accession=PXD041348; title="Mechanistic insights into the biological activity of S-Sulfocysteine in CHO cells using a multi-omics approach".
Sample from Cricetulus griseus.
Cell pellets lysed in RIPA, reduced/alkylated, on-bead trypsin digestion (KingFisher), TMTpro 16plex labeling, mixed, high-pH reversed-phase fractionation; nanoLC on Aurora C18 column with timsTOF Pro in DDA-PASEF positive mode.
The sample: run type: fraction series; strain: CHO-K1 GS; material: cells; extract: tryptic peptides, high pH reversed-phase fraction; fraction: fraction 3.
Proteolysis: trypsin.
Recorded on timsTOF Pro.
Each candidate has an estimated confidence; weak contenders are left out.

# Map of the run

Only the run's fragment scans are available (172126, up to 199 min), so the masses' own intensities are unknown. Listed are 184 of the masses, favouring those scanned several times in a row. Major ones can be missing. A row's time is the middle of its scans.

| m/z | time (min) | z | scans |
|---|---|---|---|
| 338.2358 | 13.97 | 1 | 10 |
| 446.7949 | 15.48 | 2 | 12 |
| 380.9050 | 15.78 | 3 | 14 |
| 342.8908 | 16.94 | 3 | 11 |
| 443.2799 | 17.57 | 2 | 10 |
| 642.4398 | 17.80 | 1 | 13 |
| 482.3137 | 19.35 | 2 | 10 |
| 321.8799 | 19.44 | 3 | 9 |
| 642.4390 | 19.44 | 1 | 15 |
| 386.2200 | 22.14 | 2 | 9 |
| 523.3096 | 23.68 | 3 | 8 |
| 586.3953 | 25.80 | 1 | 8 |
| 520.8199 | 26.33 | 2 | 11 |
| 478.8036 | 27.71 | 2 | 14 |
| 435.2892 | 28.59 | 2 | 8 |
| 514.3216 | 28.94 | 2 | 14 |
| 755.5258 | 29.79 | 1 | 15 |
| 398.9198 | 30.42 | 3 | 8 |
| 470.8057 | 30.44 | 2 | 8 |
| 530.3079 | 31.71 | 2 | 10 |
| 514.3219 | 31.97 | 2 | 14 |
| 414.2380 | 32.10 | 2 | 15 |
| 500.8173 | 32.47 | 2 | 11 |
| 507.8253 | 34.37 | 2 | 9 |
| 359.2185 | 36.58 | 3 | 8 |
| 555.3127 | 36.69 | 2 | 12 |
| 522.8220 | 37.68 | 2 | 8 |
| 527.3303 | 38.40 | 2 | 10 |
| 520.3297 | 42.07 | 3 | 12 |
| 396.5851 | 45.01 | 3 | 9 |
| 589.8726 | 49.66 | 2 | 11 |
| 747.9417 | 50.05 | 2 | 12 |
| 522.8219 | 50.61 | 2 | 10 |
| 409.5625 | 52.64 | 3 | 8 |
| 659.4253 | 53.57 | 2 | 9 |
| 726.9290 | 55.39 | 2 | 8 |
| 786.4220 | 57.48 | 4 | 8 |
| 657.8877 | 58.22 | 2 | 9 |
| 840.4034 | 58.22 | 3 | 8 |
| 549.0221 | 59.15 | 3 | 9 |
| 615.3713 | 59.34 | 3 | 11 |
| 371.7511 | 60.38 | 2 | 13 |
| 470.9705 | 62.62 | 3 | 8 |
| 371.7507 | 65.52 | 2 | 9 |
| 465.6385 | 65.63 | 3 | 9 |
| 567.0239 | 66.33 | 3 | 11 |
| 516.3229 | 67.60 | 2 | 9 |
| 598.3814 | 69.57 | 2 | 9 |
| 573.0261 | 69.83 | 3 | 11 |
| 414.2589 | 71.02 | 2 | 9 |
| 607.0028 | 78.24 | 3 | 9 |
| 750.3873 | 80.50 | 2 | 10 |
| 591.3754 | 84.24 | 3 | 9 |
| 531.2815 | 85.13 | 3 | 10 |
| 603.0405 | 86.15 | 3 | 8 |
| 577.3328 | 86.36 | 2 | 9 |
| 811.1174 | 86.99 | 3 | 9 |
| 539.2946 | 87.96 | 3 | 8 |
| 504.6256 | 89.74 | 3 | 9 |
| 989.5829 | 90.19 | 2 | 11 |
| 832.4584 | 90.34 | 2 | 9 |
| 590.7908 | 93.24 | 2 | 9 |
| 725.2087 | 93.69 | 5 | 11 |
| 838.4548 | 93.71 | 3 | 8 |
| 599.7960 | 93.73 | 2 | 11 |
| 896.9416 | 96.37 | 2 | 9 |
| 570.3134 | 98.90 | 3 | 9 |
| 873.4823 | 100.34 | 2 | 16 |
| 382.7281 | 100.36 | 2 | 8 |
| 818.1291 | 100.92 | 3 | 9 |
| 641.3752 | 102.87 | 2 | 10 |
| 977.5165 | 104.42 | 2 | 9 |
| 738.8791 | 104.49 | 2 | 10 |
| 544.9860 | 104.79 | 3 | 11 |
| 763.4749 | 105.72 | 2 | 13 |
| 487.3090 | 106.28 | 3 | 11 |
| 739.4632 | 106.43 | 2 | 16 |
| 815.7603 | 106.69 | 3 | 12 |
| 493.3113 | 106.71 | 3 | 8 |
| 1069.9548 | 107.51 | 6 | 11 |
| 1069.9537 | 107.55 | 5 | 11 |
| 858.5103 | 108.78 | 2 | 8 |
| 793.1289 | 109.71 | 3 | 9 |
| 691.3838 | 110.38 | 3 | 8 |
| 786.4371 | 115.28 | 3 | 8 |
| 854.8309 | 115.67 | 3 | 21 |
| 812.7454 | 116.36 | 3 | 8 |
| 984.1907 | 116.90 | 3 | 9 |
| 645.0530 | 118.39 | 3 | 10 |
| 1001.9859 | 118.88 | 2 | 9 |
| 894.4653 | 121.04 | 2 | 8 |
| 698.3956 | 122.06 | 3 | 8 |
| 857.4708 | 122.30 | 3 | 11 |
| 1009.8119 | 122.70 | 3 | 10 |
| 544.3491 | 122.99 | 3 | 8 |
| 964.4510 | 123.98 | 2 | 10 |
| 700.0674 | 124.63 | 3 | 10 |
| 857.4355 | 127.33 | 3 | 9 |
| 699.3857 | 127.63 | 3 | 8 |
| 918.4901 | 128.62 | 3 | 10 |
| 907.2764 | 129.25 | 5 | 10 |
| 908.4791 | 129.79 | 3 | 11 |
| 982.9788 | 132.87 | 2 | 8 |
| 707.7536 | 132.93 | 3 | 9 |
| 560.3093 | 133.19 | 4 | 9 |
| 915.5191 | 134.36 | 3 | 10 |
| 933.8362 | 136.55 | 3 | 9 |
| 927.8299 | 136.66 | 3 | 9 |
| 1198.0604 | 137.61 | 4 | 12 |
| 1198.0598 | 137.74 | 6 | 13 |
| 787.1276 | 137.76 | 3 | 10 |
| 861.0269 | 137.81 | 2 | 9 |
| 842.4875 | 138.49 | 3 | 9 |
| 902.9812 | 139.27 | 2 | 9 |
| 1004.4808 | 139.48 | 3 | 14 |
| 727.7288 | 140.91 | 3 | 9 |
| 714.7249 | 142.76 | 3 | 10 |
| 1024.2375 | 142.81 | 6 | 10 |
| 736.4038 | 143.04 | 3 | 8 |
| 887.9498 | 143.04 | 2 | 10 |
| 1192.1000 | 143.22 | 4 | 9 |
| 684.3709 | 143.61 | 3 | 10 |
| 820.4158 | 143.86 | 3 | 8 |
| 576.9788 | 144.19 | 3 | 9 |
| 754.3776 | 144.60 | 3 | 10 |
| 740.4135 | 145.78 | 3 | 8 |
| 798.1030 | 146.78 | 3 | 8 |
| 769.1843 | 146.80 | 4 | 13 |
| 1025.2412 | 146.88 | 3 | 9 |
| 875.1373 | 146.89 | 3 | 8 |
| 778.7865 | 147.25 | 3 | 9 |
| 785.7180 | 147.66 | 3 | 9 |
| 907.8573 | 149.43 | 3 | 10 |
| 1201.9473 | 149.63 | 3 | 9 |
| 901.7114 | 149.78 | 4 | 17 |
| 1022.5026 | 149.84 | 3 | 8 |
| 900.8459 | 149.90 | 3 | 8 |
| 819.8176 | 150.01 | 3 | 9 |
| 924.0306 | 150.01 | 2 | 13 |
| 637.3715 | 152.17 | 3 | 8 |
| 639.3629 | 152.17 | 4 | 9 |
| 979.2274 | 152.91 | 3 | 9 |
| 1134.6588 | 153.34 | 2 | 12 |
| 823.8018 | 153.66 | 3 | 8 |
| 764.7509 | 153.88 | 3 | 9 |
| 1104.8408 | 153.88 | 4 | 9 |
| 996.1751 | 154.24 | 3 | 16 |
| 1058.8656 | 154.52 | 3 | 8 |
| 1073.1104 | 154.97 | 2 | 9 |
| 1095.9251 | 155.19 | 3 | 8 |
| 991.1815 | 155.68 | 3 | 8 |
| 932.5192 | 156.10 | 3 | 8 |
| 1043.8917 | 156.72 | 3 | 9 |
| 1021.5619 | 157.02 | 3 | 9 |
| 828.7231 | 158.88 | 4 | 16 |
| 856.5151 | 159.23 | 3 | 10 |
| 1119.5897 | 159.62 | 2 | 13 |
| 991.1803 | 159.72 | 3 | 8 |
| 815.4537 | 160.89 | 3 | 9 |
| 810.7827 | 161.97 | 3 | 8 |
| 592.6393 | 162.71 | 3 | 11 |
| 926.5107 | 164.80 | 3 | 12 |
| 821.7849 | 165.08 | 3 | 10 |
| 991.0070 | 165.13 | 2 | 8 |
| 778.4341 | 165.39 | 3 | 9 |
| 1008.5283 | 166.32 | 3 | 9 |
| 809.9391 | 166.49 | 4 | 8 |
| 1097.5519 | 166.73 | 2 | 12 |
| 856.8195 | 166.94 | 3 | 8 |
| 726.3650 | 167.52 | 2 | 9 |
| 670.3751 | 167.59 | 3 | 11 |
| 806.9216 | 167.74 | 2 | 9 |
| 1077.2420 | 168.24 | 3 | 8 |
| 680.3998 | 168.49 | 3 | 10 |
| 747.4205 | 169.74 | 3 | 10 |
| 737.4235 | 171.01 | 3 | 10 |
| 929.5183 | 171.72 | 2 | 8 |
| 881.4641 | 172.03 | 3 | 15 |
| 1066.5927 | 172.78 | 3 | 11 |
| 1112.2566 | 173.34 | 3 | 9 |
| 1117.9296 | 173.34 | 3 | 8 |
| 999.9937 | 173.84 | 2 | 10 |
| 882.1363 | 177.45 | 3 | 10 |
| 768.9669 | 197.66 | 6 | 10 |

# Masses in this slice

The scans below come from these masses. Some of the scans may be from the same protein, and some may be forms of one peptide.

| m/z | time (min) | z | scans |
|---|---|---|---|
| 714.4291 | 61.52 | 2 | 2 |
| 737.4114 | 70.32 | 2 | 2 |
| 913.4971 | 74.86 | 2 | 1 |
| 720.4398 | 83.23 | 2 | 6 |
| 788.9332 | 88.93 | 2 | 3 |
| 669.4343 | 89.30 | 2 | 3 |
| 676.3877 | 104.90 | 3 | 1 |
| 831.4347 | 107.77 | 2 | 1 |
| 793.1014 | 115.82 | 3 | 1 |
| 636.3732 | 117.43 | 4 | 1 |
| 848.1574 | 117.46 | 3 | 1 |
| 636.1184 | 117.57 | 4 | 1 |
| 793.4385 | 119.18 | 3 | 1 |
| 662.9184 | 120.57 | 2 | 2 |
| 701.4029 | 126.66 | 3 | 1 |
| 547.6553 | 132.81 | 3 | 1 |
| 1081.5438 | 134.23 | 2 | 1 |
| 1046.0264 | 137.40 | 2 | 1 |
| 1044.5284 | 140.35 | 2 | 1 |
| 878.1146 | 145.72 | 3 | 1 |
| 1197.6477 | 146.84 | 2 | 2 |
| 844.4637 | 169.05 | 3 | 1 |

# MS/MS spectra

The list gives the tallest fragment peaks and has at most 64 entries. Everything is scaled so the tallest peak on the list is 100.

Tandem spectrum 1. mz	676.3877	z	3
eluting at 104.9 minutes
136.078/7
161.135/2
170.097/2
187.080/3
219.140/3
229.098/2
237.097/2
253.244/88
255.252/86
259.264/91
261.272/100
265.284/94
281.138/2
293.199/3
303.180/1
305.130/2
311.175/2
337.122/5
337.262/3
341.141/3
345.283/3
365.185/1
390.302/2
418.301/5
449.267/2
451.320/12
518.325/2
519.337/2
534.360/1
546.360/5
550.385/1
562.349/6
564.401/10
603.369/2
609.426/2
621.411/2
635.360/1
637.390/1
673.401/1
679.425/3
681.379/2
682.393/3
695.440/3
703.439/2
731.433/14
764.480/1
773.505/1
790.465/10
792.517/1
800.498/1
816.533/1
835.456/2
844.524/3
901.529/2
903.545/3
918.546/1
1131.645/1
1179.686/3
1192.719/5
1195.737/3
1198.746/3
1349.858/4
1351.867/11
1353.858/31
Explained peaks: y1 451.320, y2 564.401, y3 695.440, b1 418.301, b2 546.360, b3 603.369, b4 731.433, b5 844.524, b8 1131.645, a1 390.302, a4 703.439
Match: [+304.2071]-LQGQITEGSNMIK[+304.2071]
Estimated confidence: probable, 90%
Lower-ranked matches: n/a

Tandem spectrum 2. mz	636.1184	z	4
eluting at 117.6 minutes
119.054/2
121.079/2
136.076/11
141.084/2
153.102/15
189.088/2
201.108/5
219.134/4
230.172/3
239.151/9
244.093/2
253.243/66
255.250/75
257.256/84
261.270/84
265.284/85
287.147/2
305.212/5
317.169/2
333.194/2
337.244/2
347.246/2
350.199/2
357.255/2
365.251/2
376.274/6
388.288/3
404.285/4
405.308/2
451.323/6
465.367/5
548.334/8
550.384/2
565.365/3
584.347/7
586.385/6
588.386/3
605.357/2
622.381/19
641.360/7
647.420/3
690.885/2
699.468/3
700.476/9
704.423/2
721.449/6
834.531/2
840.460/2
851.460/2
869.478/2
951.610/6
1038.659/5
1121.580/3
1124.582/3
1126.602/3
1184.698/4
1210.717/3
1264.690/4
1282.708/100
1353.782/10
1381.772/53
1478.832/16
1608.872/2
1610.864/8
Explained peaks: none
Match: no peptide assigned

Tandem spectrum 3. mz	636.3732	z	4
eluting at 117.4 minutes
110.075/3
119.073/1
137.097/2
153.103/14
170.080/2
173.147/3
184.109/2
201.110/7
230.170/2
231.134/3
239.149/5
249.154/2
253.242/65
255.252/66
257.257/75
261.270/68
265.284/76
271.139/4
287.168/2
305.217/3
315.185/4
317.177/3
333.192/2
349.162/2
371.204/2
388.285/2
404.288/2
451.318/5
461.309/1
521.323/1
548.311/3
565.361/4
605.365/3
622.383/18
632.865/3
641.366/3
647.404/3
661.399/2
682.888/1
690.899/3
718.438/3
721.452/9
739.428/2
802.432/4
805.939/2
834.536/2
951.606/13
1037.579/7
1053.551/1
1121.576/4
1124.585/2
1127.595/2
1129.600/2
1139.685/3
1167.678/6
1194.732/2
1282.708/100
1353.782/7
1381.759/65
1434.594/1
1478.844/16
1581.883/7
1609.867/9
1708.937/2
Explained peaks: y1 451.318, y2 565.361, y3 622.383, y4 721.452, y5 834.536, b1 404.288, b3 951.606, b5 1167.678, b6 1282.708, b7 1381.759, b8 1478.844, b9 1609.867, b10 1708.937, y3-17 605.365, b7-17(2+) 682.888, b14-18(2+) 1037.579, a5 1139.685, a7 1353.782, a9 1581.883, internal VGN 271.139
Match: [+304.2071]-VK[+304.2071]DSEDVPMVLVGNK[+304.2071]
Estimated confidence: confident, 99%
Lower-ranked matches: n/a

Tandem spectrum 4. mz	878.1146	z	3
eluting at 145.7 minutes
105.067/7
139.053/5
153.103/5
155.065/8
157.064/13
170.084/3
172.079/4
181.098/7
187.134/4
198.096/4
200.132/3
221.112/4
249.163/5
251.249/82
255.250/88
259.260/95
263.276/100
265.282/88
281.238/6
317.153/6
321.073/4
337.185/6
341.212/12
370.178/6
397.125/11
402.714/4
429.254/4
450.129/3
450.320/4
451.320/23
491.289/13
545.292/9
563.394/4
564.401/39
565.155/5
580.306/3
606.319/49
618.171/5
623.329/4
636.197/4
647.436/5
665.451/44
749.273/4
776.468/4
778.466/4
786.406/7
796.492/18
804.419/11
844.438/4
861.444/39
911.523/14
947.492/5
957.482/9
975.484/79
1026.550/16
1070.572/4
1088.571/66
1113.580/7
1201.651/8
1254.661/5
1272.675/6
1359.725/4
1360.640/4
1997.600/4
Explained peaks: y1 451.320, y2 564.401, y3 665.451, y4 796.492, y5 911.523, y6 1026.550, y7 1113.580, y9 1360.640, b1 491.289, b2 606.319, b4 804.419, b5 861.444, b6 975.484, b7 1088.571, b8 1201.651, b9 1272.675, b10 1359.725, y3-18 647.436, b4-18 786.406, b6-18 957.482, b7-18 1070.572, a6 947.492, internal SC[+57.0215]SD 450.129
Match: [+304.2071]-WDPTGNLLASC[+57.0215]SDDMTLK[+304.2071]
Estimated confidence: confident, 99%
Lower-ranked matches: n/a

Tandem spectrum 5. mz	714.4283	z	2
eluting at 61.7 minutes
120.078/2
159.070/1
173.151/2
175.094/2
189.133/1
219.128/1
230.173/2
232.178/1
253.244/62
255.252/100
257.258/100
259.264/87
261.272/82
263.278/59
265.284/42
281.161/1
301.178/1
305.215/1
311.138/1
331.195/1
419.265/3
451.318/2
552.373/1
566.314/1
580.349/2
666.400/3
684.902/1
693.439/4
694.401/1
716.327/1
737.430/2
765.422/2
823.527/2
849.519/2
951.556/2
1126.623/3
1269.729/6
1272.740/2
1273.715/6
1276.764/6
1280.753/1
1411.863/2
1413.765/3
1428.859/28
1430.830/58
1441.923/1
Explained peaks: none
Match: no reliable match

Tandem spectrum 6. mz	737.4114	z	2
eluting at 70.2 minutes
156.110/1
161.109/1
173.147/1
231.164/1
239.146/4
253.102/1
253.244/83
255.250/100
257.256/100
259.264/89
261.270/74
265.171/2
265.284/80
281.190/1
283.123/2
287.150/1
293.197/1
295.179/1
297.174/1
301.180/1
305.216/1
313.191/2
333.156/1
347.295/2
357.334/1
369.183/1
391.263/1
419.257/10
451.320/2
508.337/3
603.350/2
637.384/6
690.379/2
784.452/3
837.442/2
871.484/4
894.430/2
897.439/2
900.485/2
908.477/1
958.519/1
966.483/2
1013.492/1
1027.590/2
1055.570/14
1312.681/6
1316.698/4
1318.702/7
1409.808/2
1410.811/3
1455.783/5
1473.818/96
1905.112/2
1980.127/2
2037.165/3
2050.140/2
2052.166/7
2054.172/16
Explained peaks: y1 451.320, y2 508.337, y3 637.384, y4 784.452, y5 871.484, y6 958.519, y7 1055.570, b1 419.257, b4 690.379, b5 837.442, b6 966.483, a1 391.263, parent 1473.818, whole tag 305.216
Match: [+304.2071]-NPSSFEGK[+304.2071]
Estimated confidence: probable, 90%
Lower-ranked matches: n/a

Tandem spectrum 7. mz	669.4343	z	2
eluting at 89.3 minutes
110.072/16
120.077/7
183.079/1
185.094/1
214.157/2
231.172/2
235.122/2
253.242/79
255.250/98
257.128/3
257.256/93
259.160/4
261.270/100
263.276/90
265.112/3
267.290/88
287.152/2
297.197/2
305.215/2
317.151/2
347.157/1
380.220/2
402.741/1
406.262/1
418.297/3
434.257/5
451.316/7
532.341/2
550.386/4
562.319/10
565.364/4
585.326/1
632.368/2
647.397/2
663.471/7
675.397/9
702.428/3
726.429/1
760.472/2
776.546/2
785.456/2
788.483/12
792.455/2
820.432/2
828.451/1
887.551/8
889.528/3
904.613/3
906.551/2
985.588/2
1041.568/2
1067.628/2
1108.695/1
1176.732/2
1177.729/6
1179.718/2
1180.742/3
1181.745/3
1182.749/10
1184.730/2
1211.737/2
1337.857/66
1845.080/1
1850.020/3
Explained peaks: y1 451.316, y2 550.386, y3 663.471, y4 776.546, y6 904.613, b1 434.257, b3 562.319, b4 675.397, b5 788.483, b6 887.551, a1 406.262, parent 1337.857, whole tag 305.215
Match: [+304.2071]-EGALIVK[+304.2071]
Estimated confidence: probable, 90%
Lower-ranked matches: n/a

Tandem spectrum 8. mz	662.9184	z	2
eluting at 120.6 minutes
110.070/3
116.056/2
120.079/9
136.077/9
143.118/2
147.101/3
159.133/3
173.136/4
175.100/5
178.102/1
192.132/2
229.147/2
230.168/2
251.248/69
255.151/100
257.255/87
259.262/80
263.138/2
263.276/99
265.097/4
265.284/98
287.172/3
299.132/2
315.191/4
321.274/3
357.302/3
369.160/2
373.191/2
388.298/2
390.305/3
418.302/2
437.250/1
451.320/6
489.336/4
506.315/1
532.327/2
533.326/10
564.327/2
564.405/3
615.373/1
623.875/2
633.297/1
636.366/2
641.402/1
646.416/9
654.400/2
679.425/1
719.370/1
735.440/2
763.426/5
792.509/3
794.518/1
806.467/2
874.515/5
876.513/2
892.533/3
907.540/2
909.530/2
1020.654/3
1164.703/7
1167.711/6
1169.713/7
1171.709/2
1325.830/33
Explained peaks: none
Match: none found

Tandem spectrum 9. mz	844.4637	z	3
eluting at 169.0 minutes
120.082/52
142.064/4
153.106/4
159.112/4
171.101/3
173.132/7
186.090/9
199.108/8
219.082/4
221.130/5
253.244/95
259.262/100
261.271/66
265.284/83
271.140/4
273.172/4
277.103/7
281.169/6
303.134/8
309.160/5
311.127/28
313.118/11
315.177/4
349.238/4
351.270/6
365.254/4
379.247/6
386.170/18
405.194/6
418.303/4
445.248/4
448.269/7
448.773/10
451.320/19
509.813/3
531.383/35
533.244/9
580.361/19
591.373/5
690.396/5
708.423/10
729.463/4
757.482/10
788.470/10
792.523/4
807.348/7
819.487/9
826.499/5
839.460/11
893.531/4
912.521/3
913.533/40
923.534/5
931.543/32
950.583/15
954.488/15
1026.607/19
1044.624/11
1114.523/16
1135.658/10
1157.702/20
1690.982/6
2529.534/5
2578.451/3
Explained peaks: y1 451.320, y2 580.361, y3 708.423, y4 839.460, y5 954.488, y6 1114.523, b1 418.303, b2 531.383, b4 757.482, b6 931.543, b7 1044.624, b8 1157.702, b5-18 826.499, b6-18 913.533, b7-18 1026.607, immonium F 120.082
Match: [+304.2071]-ILPESSILFLC[+57.0215]DMQEK[+304.2071]
Estimated confidence: confident, 99%
Lower-ranked matches: n/a

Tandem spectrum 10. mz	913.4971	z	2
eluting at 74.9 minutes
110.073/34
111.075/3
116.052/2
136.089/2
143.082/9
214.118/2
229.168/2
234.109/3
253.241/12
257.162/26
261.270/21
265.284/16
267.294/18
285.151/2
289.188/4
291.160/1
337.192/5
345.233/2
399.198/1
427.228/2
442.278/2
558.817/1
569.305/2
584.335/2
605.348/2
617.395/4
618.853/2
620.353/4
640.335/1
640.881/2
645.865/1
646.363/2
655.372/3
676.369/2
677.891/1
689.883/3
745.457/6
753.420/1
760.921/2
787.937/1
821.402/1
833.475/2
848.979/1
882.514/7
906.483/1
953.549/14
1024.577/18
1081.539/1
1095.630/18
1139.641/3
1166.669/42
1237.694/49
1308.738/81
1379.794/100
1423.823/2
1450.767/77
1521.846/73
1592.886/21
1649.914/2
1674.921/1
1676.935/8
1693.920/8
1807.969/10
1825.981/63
Explained peaks: y2 234.109, y13 1081.539, b3 617.395, b4 745.457, b5 882.514, b6 953.549, b7 1024.577, b8 1095.630, b9 1166.669, b10 1237.694, b11 1308.738, b14 1521.846, b15 1592.886, b16 1693.920, b11-18(2+) 645.865, b11-17(2+) 646.363, b15-18(2+) 787.937, parent 1825.981, internal AA 143.082, internal AAA 214.118, immonium H 110.073, immonium H iso1 111.075
Match: [+304.2071]-LAQQHAAAAAAAAAATN
Estimated confidence: confident, 99%
Lower-ranked matches: n/a

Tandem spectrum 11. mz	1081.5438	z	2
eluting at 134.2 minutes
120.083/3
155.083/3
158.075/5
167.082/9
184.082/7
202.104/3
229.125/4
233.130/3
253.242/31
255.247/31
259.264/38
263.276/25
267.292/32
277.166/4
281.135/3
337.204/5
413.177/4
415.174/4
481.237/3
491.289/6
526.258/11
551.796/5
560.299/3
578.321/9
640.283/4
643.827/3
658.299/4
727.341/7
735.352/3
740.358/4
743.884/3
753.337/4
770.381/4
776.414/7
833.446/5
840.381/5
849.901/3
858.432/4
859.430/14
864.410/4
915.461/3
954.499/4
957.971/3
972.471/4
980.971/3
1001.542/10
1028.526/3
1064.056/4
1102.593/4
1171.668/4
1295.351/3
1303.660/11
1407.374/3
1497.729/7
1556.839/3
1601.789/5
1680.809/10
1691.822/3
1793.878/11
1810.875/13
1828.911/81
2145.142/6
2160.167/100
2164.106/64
Explained peaks: y8 859.430, b1 491.289, b2 578.321, b4 776.414, b5 833.446, b7 1001.542, b8 1102.593, b10 1303.660, b13 1601.789, b15 1828.911, b12-17 1497.729, b15-18 1810.875, internal SNPN 413.177, internal PNSNI 526.258
Match: [+304.2071]-WSPTGPATSNPNSNIMLA
Estimated confidence: confident, 99%
Lower-ranked matches: n/a

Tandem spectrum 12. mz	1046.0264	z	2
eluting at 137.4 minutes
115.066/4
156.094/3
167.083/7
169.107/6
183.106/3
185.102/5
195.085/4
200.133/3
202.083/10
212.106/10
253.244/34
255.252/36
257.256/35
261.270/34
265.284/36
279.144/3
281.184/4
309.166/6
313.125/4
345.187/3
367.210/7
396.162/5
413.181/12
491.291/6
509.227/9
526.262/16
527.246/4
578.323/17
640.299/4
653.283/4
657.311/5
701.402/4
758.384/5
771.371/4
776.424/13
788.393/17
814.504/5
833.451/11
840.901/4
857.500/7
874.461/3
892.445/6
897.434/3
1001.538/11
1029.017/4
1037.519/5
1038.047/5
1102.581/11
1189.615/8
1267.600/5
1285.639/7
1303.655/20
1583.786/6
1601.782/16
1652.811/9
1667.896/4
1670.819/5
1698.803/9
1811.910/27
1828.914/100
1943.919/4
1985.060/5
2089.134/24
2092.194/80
Compared with scan 11, the neutral mass is about 71.03 Da lighter. The peaks in common include that scan's b2, b4, b5, b7, b8, b10, b13 and b15. Shifted by that mass: that scan's y8 to 788.393 (y7 here).
Explained peaks: y7 788.393, b1 491.291, b2 578.323, b4 776.424, b5 833.451, b7 1001.538, b8 1102.581, b9 1189.615, b10 1303.655, b13 1601.782, b15 1828.914, y7-17 771.371, b10-18 1285.639, b13-18 1583.786, b14-17 1698.803, parent-17(2+) 1037.519, internal PNSNI 526.262
Match: [+304.2071]-WSPTGPATSNPNSNIML
Estimated confidence: confident, 99%
Lower-ranked matches: n/a

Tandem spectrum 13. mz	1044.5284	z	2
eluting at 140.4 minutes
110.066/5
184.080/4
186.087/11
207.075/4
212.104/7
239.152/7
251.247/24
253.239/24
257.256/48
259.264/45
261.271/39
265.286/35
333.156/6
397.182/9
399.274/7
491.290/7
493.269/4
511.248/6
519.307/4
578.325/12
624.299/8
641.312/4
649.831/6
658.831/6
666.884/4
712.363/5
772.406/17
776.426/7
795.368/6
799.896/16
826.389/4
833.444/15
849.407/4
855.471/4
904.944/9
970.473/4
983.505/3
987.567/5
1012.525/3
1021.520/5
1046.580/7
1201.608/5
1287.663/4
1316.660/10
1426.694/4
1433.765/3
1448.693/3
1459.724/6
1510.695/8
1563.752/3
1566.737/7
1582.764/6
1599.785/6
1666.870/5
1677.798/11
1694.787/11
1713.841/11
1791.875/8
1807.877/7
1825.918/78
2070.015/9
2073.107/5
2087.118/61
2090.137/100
Explained peaks: y7 772.406, b1 491.290, b2 578.325, b4 776.426, b5 833.444, b10 1316.660, b15 1825.918, b12-17 1510.695, b14-18 1694.787, b15-18 1807.877, internal GPG 212.104, internal NPNA 397.182, internal PTGPGT 511.248, internal PNANLM 641.312
Match: [+304.2071]-WSPTGPGTNNPNANLML
Estimated confidence: likely, 80%
Lower-ranked matches: other [unlikely, 20%]

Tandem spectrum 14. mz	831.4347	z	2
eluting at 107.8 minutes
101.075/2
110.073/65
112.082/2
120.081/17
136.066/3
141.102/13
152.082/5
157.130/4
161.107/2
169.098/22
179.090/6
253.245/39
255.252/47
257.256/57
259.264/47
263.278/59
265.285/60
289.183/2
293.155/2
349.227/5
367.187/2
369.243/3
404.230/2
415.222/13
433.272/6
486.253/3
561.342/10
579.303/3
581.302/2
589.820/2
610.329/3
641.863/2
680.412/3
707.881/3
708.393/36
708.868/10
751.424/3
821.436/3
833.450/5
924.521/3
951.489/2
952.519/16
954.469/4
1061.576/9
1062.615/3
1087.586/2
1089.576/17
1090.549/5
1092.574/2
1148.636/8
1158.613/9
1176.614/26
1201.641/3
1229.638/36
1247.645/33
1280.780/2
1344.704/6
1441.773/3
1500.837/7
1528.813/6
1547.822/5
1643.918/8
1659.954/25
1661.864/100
Explained peaks: y4 415.222, y5 486.253, y9 954.469, b1 433.272, b2 561.342, b3 708.393, b5 952.519, b6 1089.576, b7 1176.614, b8 1247.645, b9 1344.704, b11 1528.813, b7-18 1158.613, b8-18 1229.638, a3 680.412, a5 924.521, a6 1061.576, parent 1661.864, immonium H 110.073, immonium F 120.081
Match: [+304.2071]-QQFPFHSAPALD
Estimated confidence: confident, 99%
Lower-ranked matches: n/a

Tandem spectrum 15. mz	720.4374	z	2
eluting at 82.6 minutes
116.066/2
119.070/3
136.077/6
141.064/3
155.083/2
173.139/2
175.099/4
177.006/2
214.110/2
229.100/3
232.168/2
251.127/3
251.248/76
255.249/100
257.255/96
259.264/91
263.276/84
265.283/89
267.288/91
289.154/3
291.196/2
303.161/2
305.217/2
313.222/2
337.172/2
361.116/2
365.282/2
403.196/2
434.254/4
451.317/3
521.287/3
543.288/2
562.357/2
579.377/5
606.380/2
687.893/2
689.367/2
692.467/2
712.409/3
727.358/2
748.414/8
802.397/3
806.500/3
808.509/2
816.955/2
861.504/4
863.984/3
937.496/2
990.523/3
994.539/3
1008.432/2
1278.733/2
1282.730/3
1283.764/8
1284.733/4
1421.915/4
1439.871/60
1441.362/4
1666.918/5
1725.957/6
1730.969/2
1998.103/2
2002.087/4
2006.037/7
Explained peaks: y1 451.317, y2 579.377, y3 692.467, y4 806.500, b1 434.254, b2 521.287, b4 748.414, b5 861.504, y2-17 562.357, a3 606.380, parent 1439.871
Match: [+304.2071]-ESINLQK[+304.2071]
Estimated confidence: probable, 90%
Lower-ranked matches: n/a

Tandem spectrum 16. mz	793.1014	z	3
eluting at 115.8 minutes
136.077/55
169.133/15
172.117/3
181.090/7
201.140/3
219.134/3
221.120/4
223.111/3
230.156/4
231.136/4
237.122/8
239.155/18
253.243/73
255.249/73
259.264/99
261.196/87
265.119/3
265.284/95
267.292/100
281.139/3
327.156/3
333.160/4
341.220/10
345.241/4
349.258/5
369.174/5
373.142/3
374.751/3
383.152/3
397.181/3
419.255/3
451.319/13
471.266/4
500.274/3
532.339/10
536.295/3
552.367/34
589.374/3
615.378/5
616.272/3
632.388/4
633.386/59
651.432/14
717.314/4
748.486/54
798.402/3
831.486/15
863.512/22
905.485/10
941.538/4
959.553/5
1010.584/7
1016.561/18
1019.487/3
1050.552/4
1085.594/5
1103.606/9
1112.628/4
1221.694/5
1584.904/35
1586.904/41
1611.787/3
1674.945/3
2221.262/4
Explained peaks: y1 451.319, y2 552.367, y3 651.432, y4 748.486, y4(2+) 374.751, y5 863.512, y6 1010.584, b1 419.255, b2 532.339, b3 633.386, b5 831.486, b6 959.553, b7 1016.561, b8 1103.606, b3-18 615.378, b6-18 941.538, b8-18 1085.594, b12-18 1611.787, immonium Y 136.077
Match: [+304.2071]-NLTPTQGSYTFDPVTK[+304.2071]
Estimated confidence: confident, 99%
Lower-ranked matches: n/a

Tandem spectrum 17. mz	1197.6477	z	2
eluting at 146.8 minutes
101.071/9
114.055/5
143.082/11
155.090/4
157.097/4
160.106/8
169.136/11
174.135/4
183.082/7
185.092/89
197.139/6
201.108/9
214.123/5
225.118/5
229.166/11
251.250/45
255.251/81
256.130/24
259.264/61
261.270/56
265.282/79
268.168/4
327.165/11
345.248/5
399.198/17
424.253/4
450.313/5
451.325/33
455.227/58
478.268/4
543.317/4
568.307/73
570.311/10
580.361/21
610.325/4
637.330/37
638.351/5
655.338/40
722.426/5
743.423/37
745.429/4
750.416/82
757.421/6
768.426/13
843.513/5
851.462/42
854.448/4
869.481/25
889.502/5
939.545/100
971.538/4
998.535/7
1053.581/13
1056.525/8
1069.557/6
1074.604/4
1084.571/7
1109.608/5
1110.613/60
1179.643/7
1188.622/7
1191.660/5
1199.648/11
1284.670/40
Explained peaks: y1 451.325, y2 580.361, y3 743.423, y5 939.545, y6 1053.581, b1 114.055, b2 185.092, b3 256.130, b4 327.165, b5 455.227, b6 568.307, b7 655.338, b8 768.426, b9 869.481, b11 1110.613, b13 1284.670, b7-18 637.330, b8-18 750.416, b9-18 851.462, b12-18 1179.643, a2 157.097, parent-18(2+) 1188.622, internal AA 143.082, immonium Q 101.071
Match: [+42.0106]-AAAAQLSLTQLSSGNPVYEK[+304.2071]
Estimated confidence: confident, 99%
Lower-ranked matches: n/a

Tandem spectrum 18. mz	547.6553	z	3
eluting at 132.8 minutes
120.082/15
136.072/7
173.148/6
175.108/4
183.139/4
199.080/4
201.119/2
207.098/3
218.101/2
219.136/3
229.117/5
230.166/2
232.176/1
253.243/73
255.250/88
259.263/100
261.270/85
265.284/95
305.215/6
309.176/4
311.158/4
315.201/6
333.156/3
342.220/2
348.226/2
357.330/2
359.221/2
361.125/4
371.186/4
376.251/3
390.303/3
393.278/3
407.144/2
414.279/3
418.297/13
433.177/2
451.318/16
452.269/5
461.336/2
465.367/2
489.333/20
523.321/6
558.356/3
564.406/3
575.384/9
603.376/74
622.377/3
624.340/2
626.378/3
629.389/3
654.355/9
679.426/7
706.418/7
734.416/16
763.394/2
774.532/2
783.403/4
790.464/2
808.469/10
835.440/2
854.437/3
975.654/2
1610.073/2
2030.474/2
Explained peaks: y1 451.318, y2 564.406, y3 679.426, y4 808.469, b1 418.297, b2 489.333, b3 603.376, b4 734.416, y4-18 790.464, a1 390.303, a2 461.336, a3 575.384, a4 706.418, whole tag 305.215
Match: [+304.2071]-IANMVEDLK[+304.2071]
Estimated confidence: confident, 99%
Lower-ranked matches: n/a

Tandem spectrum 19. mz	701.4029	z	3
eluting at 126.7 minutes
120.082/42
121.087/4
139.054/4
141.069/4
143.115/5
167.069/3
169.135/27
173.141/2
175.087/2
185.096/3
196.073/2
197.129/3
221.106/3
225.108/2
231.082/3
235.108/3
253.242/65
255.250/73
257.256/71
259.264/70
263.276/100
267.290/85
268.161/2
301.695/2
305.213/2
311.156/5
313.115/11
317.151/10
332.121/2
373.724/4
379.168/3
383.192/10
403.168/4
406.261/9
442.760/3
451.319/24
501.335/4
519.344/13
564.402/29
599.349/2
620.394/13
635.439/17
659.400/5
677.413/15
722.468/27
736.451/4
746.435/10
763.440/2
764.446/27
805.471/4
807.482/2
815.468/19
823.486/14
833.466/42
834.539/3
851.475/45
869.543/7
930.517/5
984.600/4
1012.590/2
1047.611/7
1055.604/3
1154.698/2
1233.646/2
Explained peaks: y1 451.319, y2 564.402, y3 635.439, y4 722.468, y5 869.543, y7 1055.604, b1 406.261, b2 519.344, b3 620.394, b4 677.413, b5 764.446, b6 851.475, b2-18 501.335, b4-18 659.400, b5-18 746.435, b6-18 833.466, b7-18 930.517, a5 736.451, a6 823.486, internal PVAD 383.192, immonium F 120.082, whole tag 305.213, immonium F iso1 121.087
Match: [+304.2071]-TITGSSPVADFSAIK[+304.2071]
Estimated confidence: confident, 99%
Lower-ranked matches: n/a

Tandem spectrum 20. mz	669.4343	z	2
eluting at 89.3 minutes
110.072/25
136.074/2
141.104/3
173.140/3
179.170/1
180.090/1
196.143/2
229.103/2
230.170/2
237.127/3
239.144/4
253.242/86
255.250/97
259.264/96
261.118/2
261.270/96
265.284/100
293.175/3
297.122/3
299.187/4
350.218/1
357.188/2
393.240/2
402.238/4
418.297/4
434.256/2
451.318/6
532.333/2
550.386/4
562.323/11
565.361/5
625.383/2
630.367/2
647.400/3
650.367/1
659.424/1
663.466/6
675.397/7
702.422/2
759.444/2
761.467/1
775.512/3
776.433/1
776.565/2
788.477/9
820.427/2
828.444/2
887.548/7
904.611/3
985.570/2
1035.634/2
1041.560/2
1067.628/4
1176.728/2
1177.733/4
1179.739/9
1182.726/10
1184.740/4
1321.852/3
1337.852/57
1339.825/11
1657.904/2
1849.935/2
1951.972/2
Same precursor as scan 7 and at about the same time. The peaks in common include that scan's b1, b4, b5, b6, y1, y2, y3 and y6.
Explained peaks: y1 451.318, y2 550.386, y3 663.466, y6 904.611, b1 434.256, b4 675.397, b5 788.477, b6 887.548, a4 647.400, parent 1337.852
Match: [+304.2071]-EGALIVK[+304.2071]
Estimated confidence: probable, 90%
Lower-ranked matches: n/a

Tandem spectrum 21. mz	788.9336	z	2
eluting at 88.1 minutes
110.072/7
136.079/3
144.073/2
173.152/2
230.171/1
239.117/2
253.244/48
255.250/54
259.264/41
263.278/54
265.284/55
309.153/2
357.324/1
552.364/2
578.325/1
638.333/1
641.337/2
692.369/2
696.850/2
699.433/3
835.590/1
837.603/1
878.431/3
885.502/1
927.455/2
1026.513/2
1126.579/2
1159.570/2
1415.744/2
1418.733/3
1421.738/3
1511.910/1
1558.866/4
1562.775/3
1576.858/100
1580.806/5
Explained peaks: y2 552.364, y3 699.433, y5 885.502, y7 1159.570, b2 578.325, b3 692.369, b5 878.431, parent 1576.858
Match: [+304.2071]-LC[+57.0215]NGEFTK[+304.2071]
Estimated confidence: probable, 90%
Lower-ranked matches: n/a

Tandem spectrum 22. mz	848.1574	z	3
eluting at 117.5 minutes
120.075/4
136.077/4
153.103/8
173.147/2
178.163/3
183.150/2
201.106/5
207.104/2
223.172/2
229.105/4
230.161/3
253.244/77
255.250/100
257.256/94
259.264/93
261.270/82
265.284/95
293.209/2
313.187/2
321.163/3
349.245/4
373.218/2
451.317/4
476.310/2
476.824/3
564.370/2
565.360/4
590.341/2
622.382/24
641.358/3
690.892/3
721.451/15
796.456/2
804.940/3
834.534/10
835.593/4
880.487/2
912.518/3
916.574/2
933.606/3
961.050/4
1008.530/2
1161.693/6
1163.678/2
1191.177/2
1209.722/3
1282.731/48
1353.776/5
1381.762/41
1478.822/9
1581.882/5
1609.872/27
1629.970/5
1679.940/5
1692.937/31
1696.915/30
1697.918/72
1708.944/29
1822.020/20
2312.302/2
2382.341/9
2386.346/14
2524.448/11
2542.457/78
Same neutral mass as scan 3, in a different charge state and at about the same time. The peaks in common include that scan's b8, b9, b10, y1, y2, y3, y4 and y5.
Explained peaks: y1 451.317, y2 565.360, y3 622.382, y4 721.451, y5 834.534, y6 933.606, y8 1161.693, b3(2+) 476.310, b7 1381.762, b8 1478.822, b9 1609.872, b10 1708.944, b11 1822.020, b12(2+) 961.050, y6-17 916.574, a7 1353.776, a9 1581.882, parent 2542.457
Match: [+304.2071]-VK[+304.2071]DSEDVPMVLVGNK[+304.2071]
Estimated confidence: confident, 99%
Lower-ranked matches: n/a

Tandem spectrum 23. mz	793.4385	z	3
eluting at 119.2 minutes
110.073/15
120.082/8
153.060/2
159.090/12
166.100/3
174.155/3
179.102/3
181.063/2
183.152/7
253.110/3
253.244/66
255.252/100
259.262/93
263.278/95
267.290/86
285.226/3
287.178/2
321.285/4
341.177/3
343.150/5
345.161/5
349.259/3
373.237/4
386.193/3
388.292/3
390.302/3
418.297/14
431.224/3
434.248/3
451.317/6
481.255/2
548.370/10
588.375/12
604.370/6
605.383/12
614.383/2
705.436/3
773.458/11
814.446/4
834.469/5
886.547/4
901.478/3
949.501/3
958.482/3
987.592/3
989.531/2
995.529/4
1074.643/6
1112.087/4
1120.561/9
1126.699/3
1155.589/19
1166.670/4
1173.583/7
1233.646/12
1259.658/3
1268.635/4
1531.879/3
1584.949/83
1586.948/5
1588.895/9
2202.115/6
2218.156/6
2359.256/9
Explained peaks: y1 451.317, y2 588.375, y4 773.458, y5 886.547, y6 987.592, y7 1074.643, b1 418.297, b2 604.370, b3 705.436, b4 834.469, b5 949.501, b7 1120.561, b8 1233.646, a1 390.302, immonium H 110.073, immonium W 159.090
Match: [+304.2071]-IWTEDGNLASTLGQHK[+304.2071]
Estimated confidence: probable, 90%
Lower-ranked matches: n/a
Apparently also in the isolation window: [+304.2071]-QFSFSGNTLVSSSADPK[+304.2071] (3+), giving y2 548.370, b4 814.446, b5 901.478, y7 995.529, b8 1173.583

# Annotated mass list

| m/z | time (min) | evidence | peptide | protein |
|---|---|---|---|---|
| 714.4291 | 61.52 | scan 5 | not assigned | - |
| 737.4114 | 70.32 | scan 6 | [+304.2071]-NPSSFEGK[+304.2071] | Alpha-tectorin (G3I8K2) |
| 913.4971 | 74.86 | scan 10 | [+304.2071]-LAQQHAAAAAAAAAATN | a variant or close relative of F-box-like/WD repeat-containing protein TBL1X (A0A061HY04) |
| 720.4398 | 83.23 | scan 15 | [+304.2071]-ESINLQK[+304.2071] | Eps15 |
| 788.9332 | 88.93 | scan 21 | [+304.2071]-LC[+57.0215]NGEFTK[+304.2071] | Alpha-tectorin (G3I8K2) |
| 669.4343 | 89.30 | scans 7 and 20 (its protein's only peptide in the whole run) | [+304.2071]-EGALIVK[+304.2071] | Zpbp2 (rests on one peptide) |
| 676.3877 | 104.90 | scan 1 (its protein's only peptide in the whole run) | [+304.2071]-LQGQITEGSNMIK[+304.2071] | Kat7 (rests on one peptide) |
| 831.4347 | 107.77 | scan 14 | [+304.2071]-QQFPFHSAPALD | F-box-like/WD repeat-containing protein TBL1X (A0A061HY04) |
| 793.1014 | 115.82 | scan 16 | [+304.2071]-NLTPTQGSYTFDPVTK[+304.2071] | Ap3m1 |
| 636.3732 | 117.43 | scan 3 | [+304.2071]-VK[+304.2071]DSEDVPMVLVGNK[+304.2071] | small monomeric GTPase (A0A9J7HH79) |
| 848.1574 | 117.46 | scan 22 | [+304.2071]-VK[+304.2071]DSEDVPMVLVGNK[+304.2071] | small monomeric GTPase (A0A9J7HH79) |
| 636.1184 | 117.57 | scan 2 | not assigned | - |
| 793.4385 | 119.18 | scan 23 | [+304.2071]-IWTEDGNLASTLGQHK[+304.2071] | F-box-like/WD repeat-containing protein TBL1X (A0A061HY04) |
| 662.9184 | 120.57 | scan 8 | not assigned | - |
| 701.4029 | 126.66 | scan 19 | [+304.2071]-TITGSSPVADFSAIK[+304.2071] | Eps15 |
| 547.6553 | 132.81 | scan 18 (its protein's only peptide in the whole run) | [+304.2071]-IANMVEDLK[+304.2071] | Trim21 (rests on one peptide) |
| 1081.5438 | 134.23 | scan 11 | [+304.2071]-WSPTGPATSNPNSNIMLA | F-box-like/WD repeat-containing protein TBL1X (A0A061HY04) |
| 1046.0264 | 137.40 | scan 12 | [+304.2071]-WSPTGPATSNPNSNIML | F-box-like/WD repeat-containing protein TBL1X (A0A061HY04) |
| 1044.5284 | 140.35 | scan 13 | [+304.2071]-WSPTGPGTNNPNANLML (uncertain) | a variant or close relative of F-box-like/WD repeat-containing protein TBL1X (A0A061HY04), if the peptide is right |
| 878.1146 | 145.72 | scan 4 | [+304.2071]-WDPTGNLLASC[+57.0215]SDDMTLK[+304.2071] | a variant or close relative of F-box-like/WD repeat-containing protein TBL1X (A0A061HY04) |
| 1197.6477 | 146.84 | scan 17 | [+42.0106]-AAAAQLSLTQLSSGNPVYEK[+304.2071] | Eps15 |
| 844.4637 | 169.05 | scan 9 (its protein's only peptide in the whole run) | [+304.2071]-ILPESSILFLC[+57.0215]DMQEK[+304.2071] | Isochorismatase domain-containing protein 2A isoform X2 (A0A9J7K9I8) (rests on one peptide) |

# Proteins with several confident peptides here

- Scans 4, 10, 11, 12, 14 and 23: 6 peptides of F-box-like/WD repeat-containing protein TBL1X (H671_xg20387, A0A061HY04) or of its close relatives. Scan 13 may belong here too.
- Scans 6 and 21: 2 peptides of Alpha-tectorin (I79_019877, G3I8K2). These scans cover residues 922-929 and 956-963 of its 965 residues.
- Scans 15, 17 and 19: 3 peptides of Epidermal growth factor receptor substrate 15 (Eps15, A0A9J7FEH4). These scans cover residues 2-21, 355-369 and 416-422 of its 934 residues.